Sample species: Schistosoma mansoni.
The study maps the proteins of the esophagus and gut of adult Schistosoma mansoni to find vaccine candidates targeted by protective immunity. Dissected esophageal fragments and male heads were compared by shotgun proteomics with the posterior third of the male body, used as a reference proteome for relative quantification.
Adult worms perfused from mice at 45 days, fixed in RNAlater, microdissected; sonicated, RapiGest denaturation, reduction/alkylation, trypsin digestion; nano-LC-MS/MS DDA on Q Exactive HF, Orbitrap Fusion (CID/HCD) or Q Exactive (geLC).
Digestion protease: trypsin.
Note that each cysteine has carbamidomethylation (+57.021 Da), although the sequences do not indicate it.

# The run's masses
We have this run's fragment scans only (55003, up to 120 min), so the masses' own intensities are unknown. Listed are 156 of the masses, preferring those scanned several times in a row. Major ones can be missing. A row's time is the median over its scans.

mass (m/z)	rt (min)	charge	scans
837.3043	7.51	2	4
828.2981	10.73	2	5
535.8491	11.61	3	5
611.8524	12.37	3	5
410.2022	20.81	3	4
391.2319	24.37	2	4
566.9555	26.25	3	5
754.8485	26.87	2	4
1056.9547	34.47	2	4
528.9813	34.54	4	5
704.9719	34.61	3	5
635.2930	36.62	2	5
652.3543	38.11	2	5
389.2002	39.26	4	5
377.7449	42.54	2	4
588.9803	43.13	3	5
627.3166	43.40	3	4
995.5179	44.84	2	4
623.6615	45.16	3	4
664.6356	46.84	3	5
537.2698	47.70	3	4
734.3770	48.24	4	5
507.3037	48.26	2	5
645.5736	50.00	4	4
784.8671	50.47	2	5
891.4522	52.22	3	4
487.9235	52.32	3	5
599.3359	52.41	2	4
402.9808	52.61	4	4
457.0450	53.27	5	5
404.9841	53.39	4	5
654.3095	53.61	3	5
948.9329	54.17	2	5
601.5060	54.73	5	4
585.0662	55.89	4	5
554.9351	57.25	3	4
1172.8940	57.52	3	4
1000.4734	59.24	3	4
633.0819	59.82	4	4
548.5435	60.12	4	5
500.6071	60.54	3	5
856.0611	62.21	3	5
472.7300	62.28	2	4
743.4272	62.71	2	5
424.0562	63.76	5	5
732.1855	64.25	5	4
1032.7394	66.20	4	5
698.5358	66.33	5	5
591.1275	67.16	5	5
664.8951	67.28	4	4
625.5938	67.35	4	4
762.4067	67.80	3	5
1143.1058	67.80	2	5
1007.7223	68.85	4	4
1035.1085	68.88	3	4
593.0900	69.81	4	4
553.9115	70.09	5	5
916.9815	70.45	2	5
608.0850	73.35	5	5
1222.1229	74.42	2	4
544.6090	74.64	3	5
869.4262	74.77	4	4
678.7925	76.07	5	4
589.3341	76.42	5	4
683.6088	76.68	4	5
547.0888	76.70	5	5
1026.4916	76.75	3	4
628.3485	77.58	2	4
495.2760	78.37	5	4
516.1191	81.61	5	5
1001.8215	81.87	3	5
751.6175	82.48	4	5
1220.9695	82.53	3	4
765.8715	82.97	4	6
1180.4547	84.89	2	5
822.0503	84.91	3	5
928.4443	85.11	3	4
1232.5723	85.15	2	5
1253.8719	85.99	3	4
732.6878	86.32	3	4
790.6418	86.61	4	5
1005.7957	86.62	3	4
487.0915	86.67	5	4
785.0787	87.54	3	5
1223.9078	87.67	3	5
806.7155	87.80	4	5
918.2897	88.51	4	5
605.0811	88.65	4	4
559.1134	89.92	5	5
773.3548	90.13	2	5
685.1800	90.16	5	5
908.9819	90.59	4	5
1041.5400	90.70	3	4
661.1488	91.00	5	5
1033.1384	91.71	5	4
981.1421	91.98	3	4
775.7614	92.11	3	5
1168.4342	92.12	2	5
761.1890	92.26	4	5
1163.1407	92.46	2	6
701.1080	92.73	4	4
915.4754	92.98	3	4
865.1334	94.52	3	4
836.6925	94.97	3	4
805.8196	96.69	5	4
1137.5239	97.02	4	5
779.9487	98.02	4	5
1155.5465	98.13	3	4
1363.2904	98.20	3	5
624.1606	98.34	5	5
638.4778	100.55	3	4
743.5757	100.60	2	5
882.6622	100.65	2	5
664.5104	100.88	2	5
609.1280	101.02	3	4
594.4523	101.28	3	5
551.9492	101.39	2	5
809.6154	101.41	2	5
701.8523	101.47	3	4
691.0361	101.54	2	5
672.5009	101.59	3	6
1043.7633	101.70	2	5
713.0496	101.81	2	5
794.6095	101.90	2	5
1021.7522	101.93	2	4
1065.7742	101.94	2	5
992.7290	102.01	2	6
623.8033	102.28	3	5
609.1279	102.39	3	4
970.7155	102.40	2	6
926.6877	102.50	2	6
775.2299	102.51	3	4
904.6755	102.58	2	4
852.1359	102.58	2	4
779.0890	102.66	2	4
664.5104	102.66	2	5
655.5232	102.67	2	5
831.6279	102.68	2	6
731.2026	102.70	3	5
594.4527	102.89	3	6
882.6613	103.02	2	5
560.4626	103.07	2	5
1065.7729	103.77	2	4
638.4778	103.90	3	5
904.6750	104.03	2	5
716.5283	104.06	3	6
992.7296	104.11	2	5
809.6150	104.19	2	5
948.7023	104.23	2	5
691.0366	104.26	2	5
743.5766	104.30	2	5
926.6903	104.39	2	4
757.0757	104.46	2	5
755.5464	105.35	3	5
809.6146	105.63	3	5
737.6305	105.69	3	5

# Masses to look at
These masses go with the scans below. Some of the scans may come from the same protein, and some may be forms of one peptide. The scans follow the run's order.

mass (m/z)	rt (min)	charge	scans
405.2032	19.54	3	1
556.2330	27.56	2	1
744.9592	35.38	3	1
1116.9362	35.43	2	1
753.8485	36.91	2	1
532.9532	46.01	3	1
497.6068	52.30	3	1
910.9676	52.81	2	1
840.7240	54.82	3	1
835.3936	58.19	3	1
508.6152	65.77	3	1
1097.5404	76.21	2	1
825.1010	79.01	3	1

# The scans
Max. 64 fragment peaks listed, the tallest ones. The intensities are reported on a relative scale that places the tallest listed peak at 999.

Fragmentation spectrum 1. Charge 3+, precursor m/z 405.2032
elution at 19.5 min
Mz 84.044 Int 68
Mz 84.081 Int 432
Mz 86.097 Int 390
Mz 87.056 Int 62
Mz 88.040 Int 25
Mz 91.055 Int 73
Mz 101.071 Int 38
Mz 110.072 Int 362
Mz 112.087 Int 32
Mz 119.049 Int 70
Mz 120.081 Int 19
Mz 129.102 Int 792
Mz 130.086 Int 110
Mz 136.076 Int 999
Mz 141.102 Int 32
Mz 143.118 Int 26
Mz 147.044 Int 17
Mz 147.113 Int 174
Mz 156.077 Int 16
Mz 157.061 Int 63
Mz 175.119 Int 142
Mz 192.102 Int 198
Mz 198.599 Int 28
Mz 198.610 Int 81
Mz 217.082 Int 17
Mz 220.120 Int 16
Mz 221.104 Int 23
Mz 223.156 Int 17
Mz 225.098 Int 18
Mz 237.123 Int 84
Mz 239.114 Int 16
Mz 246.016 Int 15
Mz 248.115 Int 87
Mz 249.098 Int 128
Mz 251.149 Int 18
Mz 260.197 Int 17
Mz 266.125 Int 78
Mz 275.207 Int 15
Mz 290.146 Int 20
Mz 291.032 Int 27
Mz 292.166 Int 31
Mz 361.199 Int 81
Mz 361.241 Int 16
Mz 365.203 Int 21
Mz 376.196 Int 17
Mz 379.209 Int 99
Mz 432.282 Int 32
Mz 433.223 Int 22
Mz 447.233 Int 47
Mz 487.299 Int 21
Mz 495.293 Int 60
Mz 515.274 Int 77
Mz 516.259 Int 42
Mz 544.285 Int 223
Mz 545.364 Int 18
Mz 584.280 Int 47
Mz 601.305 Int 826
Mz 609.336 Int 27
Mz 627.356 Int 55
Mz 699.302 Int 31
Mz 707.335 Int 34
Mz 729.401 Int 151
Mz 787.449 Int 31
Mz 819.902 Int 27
Leading candidate: YTGYKGPASNR
ID confidence: confident, 99%
Source protein: Putative endoplasmic reticulum oxidoreductin 1 (ERO1) (A0A3Q0KKU1)
Fragment ions: y1 at 175.12; y3 at 376.20; y4 at 447.23; y5 at 544.29; y6 at 601.31; y7 at 729.40; y7++ at 365.20; y6-NH3 at 584.28; a2 at 237.12; imm(K-NH3) at 84.08; imm(N) at 87.06; imm(R-NH3) at 112.09; imm(Y) at 136.08

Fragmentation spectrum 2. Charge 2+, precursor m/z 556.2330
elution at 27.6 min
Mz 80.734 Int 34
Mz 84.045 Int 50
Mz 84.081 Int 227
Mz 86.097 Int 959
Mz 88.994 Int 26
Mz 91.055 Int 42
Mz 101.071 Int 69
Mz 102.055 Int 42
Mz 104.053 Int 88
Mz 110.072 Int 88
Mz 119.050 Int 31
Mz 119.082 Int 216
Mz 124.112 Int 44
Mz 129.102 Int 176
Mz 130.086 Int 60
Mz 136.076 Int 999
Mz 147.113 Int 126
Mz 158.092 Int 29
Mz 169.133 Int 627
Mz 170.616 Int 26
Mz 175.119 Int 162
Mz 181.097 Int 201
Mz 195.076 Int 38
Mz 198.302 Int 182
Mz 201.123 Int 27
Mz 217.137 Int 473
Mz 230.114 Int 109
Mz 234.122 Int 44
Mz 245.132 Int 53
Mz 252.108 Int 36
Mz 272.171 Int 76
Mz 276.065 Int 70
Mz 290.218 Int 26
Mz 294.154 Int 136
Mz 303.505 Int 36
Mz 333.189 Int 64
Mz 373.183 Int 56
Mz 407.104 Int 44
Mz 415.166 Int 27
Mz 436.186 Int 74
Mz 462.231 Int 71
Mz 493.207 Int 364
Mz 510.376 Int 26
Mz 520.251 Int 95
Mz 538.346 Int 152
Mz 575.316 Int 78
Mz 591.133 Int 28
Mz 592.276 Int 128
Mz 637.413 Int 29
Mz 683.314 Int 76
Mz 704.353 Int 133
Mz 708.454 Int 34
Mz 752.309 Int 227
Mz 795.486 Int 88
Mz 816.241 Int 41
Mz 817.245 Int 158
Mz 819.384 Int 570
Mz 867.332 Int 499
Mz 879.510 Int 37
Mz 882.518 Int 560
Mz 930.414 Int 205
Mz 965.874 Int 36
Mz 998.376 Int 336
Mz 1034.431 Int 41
Leading candidate: IMDCVGCEK
ID confidence: confident, 99%
Source protein: Putative endoplasmic reticulum oxidoreductin 1 (ERO1) (A0A3Q0KKU1)
Fragment ions: y1 at 147.11; y3 at 436.19; y4 at 493.21; y5 at 592.28; y6 at 752.31; y7 at 867.33; y8 at 998.38; b2 at 245.13; y1-H2O at 129.10; y1-NH3 at 130.09; a2 at 217.14; internal MDC at 407.10; imm(E-H2O) at 84.05; imm(K-NH3) at 84.08; imm(L/I) at 86.10; imm(E) at 102.06; imm(M) at 104.05

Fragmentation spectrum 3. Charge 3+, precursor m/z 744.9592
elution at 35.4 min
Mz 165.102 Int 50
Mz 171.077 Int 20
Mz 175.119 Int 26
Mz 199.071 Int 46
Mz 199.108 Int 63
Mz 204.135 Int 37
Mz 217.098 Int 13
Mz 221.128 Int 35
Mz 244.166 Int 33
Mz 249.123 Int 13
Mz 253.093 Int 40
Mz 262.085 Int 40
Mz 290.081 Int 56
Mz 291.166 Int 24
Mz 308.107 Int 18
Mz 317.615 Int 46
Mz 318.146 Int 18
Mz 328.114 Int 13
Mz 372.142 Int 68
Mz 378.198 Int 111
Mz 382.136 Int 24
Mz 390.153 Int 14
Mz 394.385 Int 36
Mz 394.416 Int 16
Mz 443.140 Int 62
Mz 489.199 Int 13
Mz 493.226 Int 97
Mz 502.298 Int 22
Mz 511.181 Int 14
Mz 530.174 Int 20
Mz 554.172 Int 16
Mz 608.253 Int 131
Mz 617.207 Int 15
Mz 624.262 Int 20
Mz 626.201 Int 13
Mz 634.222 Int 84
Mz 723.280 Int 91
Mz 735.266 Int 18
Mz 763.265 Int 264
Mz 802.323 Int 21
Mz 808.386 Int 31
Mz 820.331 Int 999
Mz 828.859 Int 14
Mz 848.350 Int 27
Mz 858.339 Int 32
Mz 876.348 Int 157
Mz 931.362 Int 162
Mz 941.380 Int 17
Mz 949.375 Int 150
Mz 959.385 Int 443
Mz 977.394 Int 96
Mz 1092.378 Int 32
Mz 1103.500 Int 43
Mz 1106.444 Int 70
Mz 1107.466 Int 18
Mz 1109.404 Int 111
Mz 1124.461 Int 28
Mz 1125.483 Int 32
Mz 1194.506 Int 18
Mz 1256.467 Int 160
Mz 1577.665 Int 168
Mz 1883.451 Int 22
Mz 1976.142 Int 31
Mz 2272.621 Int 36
Leading candidate: HDHEDELTFCEPDDDSSGK
ID confidence: confident, 99%
Source protein: Putative endoplasmic reticulum oxidoreductin 1 (ERO1) (A0A3Q0KKU1)
Fragment ions: y2 at 204.14; y3 at 291.17; y4 at 378.20; y5 at 493.23; y6 at 608.25; y7 at 723.28; y8 at 820.33; y9 at 949.38; y10 at 1109.40; y11 at 1256.47; b2 at 253.09; b3 at 390.15; b5 at 634.22; b5++ at 317.62; b6 at 763.27; b6++ at 382.14; b7 at 876.35; b8 at 977.39; b8++ at 489.20; b9 at 1124.46; y8-H2O at 802.32; y9-H2O at 931.36; y10-NH3 at 1092.38; b3-H2O at 372.14; b7-H2O at 858.34; b8-H2O at 959.39; b9-H2O at 1106.44; a6 at 735.27; a7 at 848.35; internal TF-CO at 221.13; internal TF at 249.12; internal CE-CO at 262.09; internal CE at 290.08; internal FC at 308.11; internal PDD at 328.11; internal PDDD at 443.14; internal HEDE at 511.18; internal PDDDS at 530.17; internal PDDDSS at 617.21

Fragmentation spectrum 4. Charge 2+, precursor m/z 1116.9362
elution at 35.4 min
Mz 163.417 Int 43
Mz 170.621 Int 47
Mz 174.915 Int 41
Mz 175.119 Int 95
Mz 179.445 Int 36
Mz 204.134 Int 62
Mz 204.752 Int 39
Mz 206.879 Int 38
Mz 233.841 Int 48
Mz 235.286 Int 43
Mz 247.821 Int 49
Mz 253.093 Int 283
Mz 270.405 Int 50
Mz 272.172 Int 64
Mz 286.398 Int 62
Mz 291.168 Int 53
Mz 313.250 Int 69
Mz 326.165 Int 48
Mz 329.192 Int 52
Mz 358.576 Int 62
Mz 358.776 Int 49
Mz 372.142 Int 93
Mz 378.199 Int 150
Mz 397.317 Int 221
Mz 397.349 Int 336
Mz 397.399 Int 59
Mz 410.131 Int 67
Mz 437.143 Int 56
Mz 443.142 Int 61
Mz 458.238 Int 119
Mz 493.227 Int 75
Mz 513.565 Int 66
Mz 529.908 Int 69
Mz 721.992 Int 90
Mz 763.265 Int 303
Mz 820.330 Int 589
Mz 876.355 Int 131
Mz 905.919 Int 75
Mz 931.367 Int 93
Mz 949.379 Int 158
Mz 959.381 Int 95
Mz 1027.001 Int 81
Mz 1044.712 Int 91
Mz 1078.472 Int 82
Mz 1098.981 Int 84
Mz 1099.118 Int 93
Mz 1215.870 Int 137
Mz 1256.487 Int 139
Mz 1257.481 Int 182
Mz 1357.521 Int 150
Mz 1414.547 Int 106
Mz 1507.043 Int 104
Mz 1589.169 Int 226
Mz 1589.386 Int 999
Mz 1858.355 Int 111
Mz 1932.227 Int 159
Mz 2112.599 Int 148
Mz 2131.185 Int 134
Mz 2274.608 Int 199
The same neutral mass as scan 3, at another charge and at about the same time. The peaks in common include that scan's b7, y2, y3, y4, y5, y8, y9 and y11.
Leading candidate: HDHEDELTFCEPDDDSSGK
ID confidence: confident, 99%
Source protein: Putative endoplasmic reticulum oxidoreductin 1 (ERO1) (A0A3Q0KKU1)
Fragment ions: y2 at 204.13; y3 at 291.17; y4 at 378.20; y5 at 493.23; y8 at 820.33; y9 at 949.38; y11 at 1256.49; y12 at 1357.52; b2 at 253.09; b6 at 763.27; b7 at 876.36; y9-H2O at 931.37; b3-H2O at 372.14; b8-H2O at 959.38; internal PDDD at 443.14; y11 M+1 at 1257.48

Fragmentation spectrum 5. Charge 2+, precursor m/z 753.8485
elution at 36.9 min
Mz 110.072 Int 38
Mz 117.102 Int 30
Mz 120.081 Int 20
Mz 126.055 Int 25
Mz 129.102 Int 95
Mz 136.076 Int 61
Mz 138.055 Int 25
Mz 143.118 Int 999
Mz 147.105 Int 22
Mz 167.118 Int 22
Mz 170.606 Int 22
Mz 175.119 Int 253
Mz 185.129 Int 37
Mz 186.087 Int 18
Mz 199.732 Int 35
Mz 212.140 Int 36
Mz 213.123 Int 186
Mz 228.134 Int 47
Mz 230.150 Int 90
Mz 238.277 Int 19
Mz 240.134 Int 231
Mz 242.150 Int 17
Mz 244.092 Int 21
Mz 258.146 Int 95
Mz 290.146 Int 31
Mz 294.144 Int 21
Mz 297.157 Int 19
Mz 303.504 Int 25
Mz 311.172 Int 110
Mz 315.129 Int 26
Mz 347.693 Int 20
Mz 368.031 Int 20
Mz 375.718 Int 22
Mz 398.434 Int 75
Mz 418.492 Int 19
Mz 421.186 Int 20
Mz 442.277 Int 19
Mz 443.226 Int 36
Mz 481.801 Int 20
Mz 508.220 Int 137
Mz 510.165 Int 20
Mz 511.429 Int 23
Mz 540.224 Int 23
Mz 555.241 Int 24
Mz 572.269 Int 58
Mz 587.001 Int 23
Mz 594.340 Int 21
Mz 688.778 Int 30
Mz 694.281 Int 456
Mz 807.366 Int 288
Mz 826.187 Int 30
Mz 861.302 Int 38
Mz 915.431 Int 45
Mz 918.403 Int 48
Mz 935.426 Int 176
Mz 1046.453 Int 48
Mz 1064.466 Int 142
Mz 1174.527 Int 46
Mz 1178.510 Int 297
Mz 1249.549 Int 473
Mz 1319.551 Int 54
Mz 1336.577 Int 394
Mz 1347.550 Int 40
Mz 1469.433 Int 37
Leading candidate: none found

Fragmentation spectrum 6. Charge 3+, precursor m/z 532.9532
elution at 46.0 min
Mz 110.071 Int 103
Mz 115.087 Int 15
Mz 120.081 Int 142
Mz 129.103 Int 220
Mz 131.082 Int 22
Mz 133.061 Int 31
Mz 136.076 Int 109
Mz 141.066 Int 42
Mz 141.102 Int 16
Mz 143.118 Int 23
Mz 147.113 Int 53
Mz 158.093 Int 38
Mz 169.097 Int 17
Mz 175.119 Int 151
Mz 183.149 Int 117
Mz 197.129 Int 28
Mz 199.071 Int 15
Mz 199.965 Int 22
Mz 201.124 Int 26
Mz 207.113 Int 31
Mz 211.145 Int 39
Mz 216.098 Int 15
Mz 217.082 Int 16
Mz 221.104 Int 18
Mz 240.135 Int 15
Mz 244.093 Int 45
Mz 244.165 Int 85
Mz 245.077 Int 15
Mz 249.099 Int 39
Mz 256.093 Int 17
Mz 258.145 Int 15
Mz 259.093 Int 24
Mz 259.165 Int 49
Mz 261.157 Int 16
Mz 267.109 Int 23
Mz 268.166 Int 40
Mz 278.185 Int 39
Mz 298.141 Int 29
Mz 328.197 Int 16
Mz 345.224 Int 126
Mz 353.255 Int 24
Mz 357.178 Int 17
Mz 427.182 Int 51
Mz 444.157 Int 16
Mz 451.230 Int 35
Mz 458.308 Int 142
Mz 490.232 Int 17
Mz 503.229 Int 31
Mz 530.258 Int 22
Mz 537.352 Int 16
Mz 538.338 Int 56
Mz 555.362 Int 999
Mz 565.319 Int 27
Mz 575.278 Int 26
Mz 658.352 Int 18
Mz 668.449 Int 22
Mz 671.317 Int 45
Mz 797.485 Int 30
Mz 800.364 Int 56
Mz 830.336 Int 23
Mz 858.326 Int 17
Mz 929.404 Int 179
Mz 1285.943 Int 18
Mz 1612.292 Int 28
Leading candidate: VKDCPAEEIPLGLR
ID confidence: confident, 98%
Source protein: Putative endoplasmic reticulum oxidoreductin 1 (ERO1) (A0A3Q0KKU1)
Fragment ions: y1 at 175.12; y3 at 345.22; y4 at 458.31; y5 at 555.36; y5++ at 278.19; y6 at 668.45; y7 at 797.49; b4 at 503.23; b6 at 671.32; b7 at 800.36; b8 at 929.40; y1-NH3 at 158.09; y3-NH3 at 328.20; y5-NH3 at 538.34; b2-NH3 at 211.15; internal PA-CO at 141.10; internal PA at 169.10; internal EE at 259.09; internal PLG at 268.17; internal PAE at 298.14; internal PAEE at 427.18; internal DCPA at 444.16

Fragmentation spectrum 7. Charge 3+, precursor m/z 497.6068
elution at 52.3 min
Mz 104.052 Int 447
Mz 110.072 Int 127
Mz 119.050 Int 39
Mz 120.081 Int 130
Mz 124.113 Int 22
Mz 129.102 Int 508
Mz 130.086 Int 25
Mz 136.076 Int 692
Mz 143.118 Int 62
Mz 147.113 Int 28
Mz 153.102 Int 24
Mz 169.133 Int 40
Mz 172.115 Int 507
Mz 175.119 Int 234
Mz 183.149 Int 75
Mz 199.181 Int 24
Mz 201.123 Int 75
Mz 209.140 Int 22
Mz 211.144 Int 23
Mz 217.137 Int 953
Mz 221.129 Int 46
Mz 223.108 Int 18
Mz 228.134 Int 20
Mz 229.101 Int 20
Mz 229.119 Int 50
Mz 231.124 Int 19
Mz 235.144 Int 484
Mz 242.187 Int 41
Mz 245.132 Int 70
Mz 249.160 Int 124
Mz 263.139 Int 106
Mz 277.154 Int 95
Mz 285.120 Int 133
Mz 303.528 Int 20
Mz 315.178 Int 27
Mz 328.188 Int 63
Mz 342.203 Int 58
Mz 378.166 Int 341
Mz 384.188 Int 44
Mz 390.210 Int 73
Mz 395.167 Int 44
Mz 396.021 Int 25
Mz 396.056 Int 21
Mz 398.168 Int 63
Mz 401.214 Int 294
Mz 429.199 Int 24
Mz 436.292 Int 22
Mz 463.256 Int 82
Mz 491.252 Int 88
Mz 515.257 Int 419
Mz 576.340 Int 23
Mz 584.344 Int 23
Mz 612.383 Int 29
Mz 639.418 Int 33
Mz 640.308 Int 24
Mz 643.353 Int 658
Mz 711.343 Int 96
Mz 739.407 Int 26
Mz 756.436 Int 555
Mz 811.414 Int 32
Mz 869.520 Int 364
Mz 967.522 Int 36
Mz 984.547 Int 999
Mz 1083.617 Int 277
Leading candidate: MIYVDLLKNPER
ID confidence: confident, 99%
Source protein: Putative endoplasmic reticulum oxidoreductin 1 (ERO1) (A0A3Q0KKU1)
Fragment ions: y1 at 175.12; y3 at 401.21; y4 at 515.26; y5 at 643.35; y6 at 756.44; y7 at 869.52; y8 at 984.55; y9 at 1083.62; b2 at 245.13; y3-NH3 at 384.19; y6-NH3 at 739.41; y8-NH3 at 967.52; a2 at 217.14; internal DL-CO at 201.12; internal DL at 229.12; internal YV-CO at 235.14; internal LK at 242.19; internal IY-CO at 249.16; internal YV at 263.14; internal IY at 277.15; internal VDL at 328.19; internal DLL at 342.20; internal YVD at 378.17; internal IYVD at 491.25; imm(M) at 104.05; imm(Y) at 136.08

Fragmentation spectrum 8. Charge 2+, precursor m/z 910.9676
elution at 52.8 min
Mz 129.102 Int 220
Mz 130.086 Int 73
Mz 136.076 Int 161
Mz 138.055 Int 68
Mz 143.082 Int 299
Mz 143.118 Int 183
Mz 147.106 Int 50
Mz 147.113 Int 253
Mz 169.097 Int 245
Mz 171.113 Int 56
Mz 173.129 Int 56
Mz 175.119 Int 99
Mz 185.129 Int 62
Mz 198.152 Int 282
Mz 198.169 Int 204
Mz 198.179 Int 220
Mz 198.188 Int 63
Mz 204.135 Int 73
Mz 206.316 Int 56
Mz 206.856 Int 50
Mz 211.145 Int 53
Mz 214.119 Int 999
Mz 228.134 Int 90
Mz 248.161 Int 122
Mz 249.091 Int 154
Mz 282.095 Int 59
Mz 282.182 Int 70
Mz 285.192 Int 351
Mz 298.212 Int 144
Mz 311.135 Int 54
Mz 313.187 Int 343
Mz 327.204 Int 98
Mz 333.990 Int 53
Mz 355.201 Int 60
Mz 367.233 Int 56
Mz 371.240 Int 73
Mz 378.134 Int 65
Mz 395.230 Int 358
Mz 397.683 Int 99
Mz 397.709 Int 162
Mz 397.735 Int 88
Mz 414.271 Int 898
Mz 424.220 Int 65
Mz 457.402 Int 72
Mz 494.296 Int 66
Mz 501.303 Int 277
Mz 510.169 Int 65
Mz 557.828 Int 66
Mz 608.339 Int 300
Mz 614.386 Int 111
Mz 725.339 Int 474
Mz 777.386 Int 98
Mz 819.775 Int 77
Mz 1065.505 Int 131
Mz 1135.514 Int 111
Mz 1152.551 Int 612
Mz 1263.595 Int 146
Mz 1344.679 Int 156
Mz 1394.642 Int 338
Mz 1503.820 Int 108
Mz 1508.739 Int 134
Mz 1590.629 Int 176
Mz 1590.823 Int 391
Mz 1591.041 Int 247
Leading candidate: AAAVLNQSDDNLNVFTK picked at isotope +1
ID confidence: confident, 99%
Source protein: Putative nuclear pore complex protein nup155 (A0A3Q0KSJ9)
Fragment ions: y1 at 147.11; y2 at 248.16; y3 at 395.23; y4 at 494.30; y5 at 608.34; y10 at 1152.55; y12 at 1394.64; b2 at 143.08; b3 at 214.12; b4 at 313.19; y1-H2O at 129.10; y1-NH3 at 130.09; y10-NH3 at 1135.51; y11-NH3 at 1263.60; a4 at 285.19; internal VLN at 327.20

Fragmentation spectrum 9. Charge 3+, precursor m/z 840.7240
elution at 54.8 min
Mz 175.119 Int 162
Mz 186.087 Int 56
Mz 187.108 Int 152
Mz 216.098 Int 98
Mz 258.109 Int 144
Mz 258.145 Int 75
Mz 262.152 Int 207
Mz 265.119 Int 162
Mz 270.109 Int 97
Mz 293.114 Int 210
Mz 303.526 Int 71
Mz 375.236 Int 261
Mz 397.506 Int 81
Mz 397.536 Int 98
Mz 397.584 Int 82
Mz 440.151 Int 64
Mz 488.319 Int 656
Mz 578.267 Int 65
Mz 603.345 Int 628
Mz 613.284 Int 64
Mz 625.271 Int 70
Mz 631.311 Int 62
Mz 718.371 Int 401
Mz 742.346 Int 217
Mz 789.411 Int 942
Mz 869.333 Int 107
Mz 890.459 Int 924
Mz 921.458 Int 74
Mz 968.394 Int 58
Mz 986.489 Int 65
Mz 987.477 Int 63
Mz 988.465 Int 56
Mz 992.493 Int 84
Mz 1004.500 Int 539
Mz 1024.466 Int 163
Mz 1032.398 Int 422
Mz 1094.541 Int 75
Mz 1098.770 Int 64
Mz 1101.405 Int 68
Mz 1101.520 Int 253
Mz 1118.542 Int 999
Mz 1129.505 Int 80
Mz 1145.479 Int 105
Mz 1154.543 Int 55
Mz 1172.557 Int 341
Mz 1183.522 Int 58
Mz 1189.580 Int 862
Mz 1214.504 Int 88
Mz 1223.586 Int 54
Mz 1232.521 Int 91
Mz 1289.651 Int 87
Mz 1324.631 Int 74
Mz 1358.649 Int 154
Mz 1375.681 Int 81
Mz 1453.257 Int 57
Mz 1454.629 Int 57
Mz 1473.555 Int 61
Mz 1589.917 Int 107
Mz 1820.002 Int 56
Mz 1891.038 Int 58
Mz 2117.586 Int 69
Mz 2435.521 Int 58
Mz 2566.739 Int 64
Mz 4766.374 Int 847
Leading candidate: YEM[+15.9949]GKEDYISVANNTADDIISR
ID confidence: confident, 99%
Source protein: NADH dehydrogenase [ubiquinone] 1 alpha subcomplex subunit 2 (G4VFB4)
Fragment ions: y1 at 175.12; y2 at 262.15; y3 at 375.24; y4 at 488.32; y5 at 603.35; y6 at 718.37; y7 at 789.41; y8 at 890.46; y9 at 1004.50; y10 at 1118.54; y11 at 1189.58; y13 at 1375.68; b2 at 293.11; b3 at 440.15; b5 at 625.27; b7 at 869.33; b8 at 1032.40; b9 at 1145.48; b10 at 1232.52; y9-H2O at 986.49; y9-NH3 at 987.48; y10-NH3 at 1101.52; y11-NH3 at 1172.56; y13-NH3 at 1358.65; b8-CH4SO at 968.39; b10-H2O at 1214.50; a2 at 265.12; internal AN at 186.09; internal SV at 187.11; internal NT at 216.10; internal KE at 258.15

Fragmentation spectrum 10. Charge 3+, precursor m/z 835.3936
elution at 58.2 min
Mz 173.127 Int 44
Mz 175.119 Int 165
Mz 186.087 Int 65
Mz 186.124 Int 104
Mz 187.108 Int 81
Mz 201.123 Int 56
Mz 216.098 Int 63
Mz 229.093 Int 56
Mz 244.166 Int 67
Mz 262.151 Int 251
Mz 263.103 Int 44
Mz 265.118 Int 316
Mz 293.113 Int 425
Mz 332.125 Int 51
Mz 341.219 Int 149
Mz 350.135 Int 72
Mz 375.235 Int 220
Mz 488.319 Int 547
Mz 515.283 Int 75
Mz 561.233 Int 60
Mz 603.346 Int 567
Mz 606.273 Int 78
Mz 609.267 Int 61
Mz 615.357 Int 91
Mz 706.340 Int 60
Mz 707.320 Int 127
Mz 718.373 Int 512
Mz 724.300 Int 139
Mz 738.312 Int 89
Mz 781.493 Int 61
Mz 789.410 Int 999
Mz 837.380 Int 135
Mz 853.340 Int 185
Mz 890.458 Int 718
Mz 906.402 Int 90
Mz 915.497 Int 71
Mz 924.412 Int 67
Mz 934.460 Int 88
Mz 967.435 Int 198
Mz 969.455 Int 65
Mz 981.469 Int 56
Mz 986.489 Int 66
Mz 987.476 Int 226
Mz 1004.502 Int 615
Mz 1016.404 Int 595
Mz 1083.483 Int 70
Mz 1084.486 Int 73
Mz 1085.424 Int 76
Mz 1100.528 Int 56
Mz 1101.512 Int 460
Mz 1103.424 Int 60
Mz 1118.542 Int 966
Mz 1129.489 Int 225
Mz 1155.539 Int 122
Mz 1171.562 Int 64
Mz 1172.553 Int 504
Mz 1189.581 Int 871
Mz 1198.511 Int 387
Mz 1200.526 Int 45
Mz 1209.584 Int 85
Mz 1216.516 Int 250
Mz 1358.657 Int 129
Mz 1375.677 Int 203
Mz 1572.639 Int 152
Relative to scan 9, this peptide measures about 15.99 Da lighter. The peaks in common include scan 9's y5, y6, y7, y8, y9, y10, y11 and y13. Shifted by that mass: that scan's b5 to 609.27, b7 to 853.34, b8 to 1016.40, b9 to 1129.49, b10 to 1216.52.
Leading candidate: YEMGKEDYISVANNTADDIISR
ID confidence: confident, 99%
Source protein: NADH dehydrogenase [ubiquinone] 1 alpha subcomplex subunit 2 (G4VFB4)
Fragment ions: y1 at 175.12; y2 at 262.15; y3 at 375.24; y4 at 488.32; y5 at 603.35; y6 at 718.37; y7 at 789.41; y8 at 890.46; y9 at 1004.50; y10 at 1118.54; y11 at 1189.58; y13 at 1375.68; b2 at 293.11; b5 at 609.27; b6 at 738.31; b7 at 853.34; b8 at 1016.40; b9 at 1129.49; b10 at 1216.52; y9-H2O at 986.49; y9-NH3 at 987.48; y10-H2O at 1100.53; y10-NH3 at 1101.51; y11-H2O at 1171.56; y11-NH3 at 1172.55; y13-NH3 at 1358.66; b10-H2O at 1198.51; a2 at 265.12; internal IS-CO at 173.13; internal AN at 186.09; internal GK at 186.12; internal SV at 187.11; internal IS at 201.12; internal NT at 216.10; internal NN at 229.09

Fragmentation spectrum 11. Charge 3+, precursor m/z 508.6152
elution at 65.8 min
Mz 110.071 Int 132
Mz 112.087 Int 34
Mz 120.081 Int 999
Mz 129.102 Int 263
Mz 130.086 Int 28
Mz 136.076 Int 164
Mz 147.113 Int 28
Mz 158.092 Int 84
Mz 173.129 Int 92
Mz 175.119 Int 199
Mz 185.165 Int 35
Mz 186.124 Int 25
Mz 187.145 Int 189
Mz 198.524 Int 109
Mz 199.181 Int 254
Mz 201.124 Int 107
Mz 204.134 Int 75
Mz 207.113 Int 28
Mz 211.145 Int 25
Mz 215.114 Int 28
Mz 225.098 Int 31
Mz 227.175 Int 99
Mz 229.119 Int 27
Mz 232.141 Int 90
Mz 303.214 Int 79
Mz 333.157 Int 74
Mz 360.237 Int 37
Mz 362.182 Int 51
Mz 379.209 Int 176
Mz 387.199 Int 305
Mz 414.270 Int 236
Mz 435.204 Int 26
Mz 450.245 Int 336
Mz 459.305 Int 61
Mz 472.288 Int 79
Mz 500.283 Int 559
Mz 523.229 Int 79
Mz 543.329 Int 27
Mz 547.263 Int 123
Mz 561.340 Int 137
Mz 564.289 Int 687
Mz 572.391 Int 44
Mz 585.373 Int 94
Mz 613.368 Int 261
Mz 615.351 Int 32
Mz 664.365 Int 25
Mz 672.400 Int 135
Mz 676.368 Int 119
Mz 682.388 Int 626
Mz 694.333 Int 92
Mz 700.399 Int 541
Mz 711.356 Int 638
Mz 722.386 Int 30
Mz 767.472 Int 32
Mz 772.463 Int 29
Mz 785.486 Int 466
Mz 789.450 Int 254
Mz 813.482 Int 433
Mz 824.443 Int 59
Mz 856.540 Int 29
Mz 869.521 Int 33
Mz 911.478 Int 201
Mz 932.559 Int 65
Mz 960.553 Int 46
Leading candidate: RTEIISLFNAFGR
ID confidence: confident, 99%
Source protein: Putative endoplasmic reticulum oxidoreductin 1 (ERO1) (A0A3Q0KKU1)
Fragment ions: y1 at 175.12; y2 at 232.14; y3 at 379.21; y4 at 450.25; y5 at 564.29; y6 at 711.36; y7 at 824.44; y8 at 911.48; b3 at 387.20; b4 at 500.28; b5 at 613.37; b6 at 700.40; b7 at 813.48; b8 at 960.55; y1-NH3 at 158.09; y2-NH3 at 215.11; y3-NH3 at 362.18; y5-NH3 at 547.26; y6-NH3 at 694.33; b6-H2O at 682.39; a4 at 472.29; a5 at 585.37; a6 at 672.40; a7 at 785.49; a8 at 932.56; internal IS-CO at 173.13; internal II-CO at 199.18; internal IS at 201.12; internal II at 227.18; internal FNA at 333.16; imm(R-NH3) at 112.09; imm(F) at 120.08

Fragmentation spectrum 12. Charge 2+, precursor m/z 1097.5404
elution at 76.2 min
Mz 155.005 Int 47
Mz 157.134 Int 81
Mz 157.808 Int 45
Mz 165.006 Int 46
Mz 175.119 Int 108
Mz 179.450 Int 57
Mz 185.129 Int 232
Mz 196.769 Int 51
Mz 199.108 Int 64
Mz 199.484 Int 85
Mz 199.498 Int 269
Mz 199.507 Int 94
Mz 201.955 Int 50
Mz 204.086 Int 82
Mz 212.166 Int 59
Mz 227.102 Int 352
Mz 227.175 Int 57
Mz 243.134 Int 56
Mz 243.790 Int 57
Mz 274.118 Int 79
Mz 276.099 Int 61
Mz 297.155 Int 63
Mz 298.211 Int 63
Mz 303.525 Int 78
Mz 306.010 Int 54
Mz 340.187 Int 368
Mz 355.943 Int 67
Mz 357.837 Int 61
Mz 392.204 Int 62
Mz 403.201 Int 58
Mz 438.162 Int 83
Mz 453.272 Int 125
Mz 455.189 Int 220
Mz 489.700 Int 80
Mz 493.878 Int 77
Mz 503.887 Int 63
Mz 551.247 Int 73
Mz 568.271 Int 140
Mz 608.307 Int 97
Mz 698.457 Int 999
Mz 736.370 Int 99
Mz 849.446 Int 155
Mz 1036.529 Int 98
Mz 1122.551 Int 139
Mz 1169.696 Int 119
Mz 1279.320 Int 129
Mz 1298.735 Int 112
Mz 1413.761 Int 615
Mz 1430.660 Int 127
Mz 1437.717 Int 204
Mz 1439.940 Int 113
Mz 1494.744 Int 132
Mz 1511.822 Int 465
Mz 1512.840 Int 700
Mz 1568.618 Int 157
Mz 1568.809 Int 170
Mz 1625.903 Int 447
Leading candidate: ALLEGDTGPAFSWLQEANFK
ID confidence: probable, 90%
Source protein: Putative erythroblast macrophage protein emp (A0A3Q0KC39)
Fragment ions: y5 at 608.31; y6 at 736.37; y7 at 849.45; y9 at 1122.55; y12 at 1437.72; y13 at 1494.74; b2 at 185.13; b3 at 298.21; a2 at 157.13

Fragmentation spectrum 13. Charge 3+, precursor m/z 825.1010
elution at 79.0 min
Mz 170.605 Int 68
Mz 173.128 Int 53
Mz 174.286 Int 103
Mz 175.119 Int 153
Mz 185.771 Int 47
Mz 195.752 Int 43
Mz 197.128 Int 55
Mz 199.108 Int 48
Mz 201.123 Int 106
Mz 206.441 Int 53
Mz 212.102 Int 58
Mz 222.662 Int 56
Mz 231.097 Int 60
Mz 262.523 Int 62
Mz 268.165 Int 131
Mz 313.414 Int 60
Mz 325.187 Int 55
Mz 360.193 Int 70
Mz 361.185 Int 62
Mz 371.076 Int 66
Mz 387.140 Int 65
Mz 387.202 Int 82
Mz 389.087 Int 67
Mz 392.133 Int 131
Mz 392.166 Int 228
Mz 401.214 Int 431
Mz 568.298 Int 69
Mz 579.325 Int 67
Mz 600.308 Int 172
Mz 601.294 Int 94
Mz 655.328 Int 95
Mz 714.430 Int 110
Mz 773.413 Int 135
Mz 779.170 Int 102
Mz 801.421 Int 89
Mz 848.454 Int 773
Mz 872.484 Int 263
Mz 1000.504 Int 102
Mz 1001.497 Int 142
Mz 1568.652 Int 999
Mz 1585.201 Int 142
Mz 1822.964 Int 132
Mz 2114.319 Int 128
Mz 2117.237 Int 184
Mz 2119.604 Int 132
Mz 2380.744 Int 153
Leading candidate: no peptide assigned

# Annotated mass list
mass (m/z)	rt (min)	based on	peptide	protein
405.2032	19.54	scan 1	YTGYKGPASNR	Putative endoplasmic reticulum oxidoreductin 1 (ERO1) (A0A3Q0KKU1)
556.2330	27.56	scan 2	IMDCVGCEK	Putative endoplasmic reticulum oxidoreductin 1 (ERO1) (A0A3Q0KKU1)
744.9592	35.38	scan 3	HDHEDELTFCEPDDDSSGK	Putative endoplasmic reticulum oxidoreductin 1 (ERO1) (A0A3Q0KKU1)
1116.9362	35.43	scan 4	HDHEDELTFCEPDDDSSGK	Putative endoplasmic reticulum oxidoreductin 1 (ERO1) (A0A3Q0KKU1)
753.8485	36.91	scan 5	unassigned	-
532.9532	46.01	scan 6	VKDCPAEEIPLGLR	Putative endoplasmic reticulum oxidoreductin 1 (ERO1) (A0A3Q0KKU1)
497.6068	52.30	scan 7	MIYVDLLKNPER	Putative endoplasmic reticulum oxidoreductin 1 (ERO1) (A0A3Q0KKU1)
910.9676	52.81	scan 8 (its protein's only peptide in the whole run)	AAAVLNQSDDNLNVFTK picked at isotope +1	Putative nuclear pore complex protein nup155 (A0A3Q0KSJ9) (rests on one peptide)
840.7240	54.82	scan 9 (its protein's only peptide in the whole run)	YEM[+15.9949]GKEDYISVANNTADDIISR	NADH dehydrogenase [ubiquinone] 1 alpha subcomplex subunit 2 (G4VFB4) (rests on one peptide)
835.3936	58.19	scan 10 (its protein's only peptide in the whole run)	YEMGKEDYISVANNTADDIISR	NADH dehydrogenase [ubiquinone] 1 alpha subcomplex subunit 2 (G4VFB4) (rests on one peptide)
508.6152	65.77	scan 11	RTEIISLFNAFGR	Putative endoplasmic reticulum oxidoreductin 1 (ERO1) (A0A3Q0KKU1)
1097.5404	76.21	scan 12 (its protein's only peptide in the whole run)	ALLEGDTGPAFSWLQEANFK	Putative erythroblast macrophage protein emp (A0A3Q0KC39) (rests on one peptide)
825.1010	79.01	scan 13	unassigned	-

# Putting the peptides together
- Scans 1, 2, 3, 4, 6, 7 and 11: 6 peptides of Putative endoplasmic reticulum oxidoreductin 1 (ERO1) (A0A3Q0KKU1). These scans cover residues 94-107, 155-196, 381-389 and 433-445 of its 473 residues.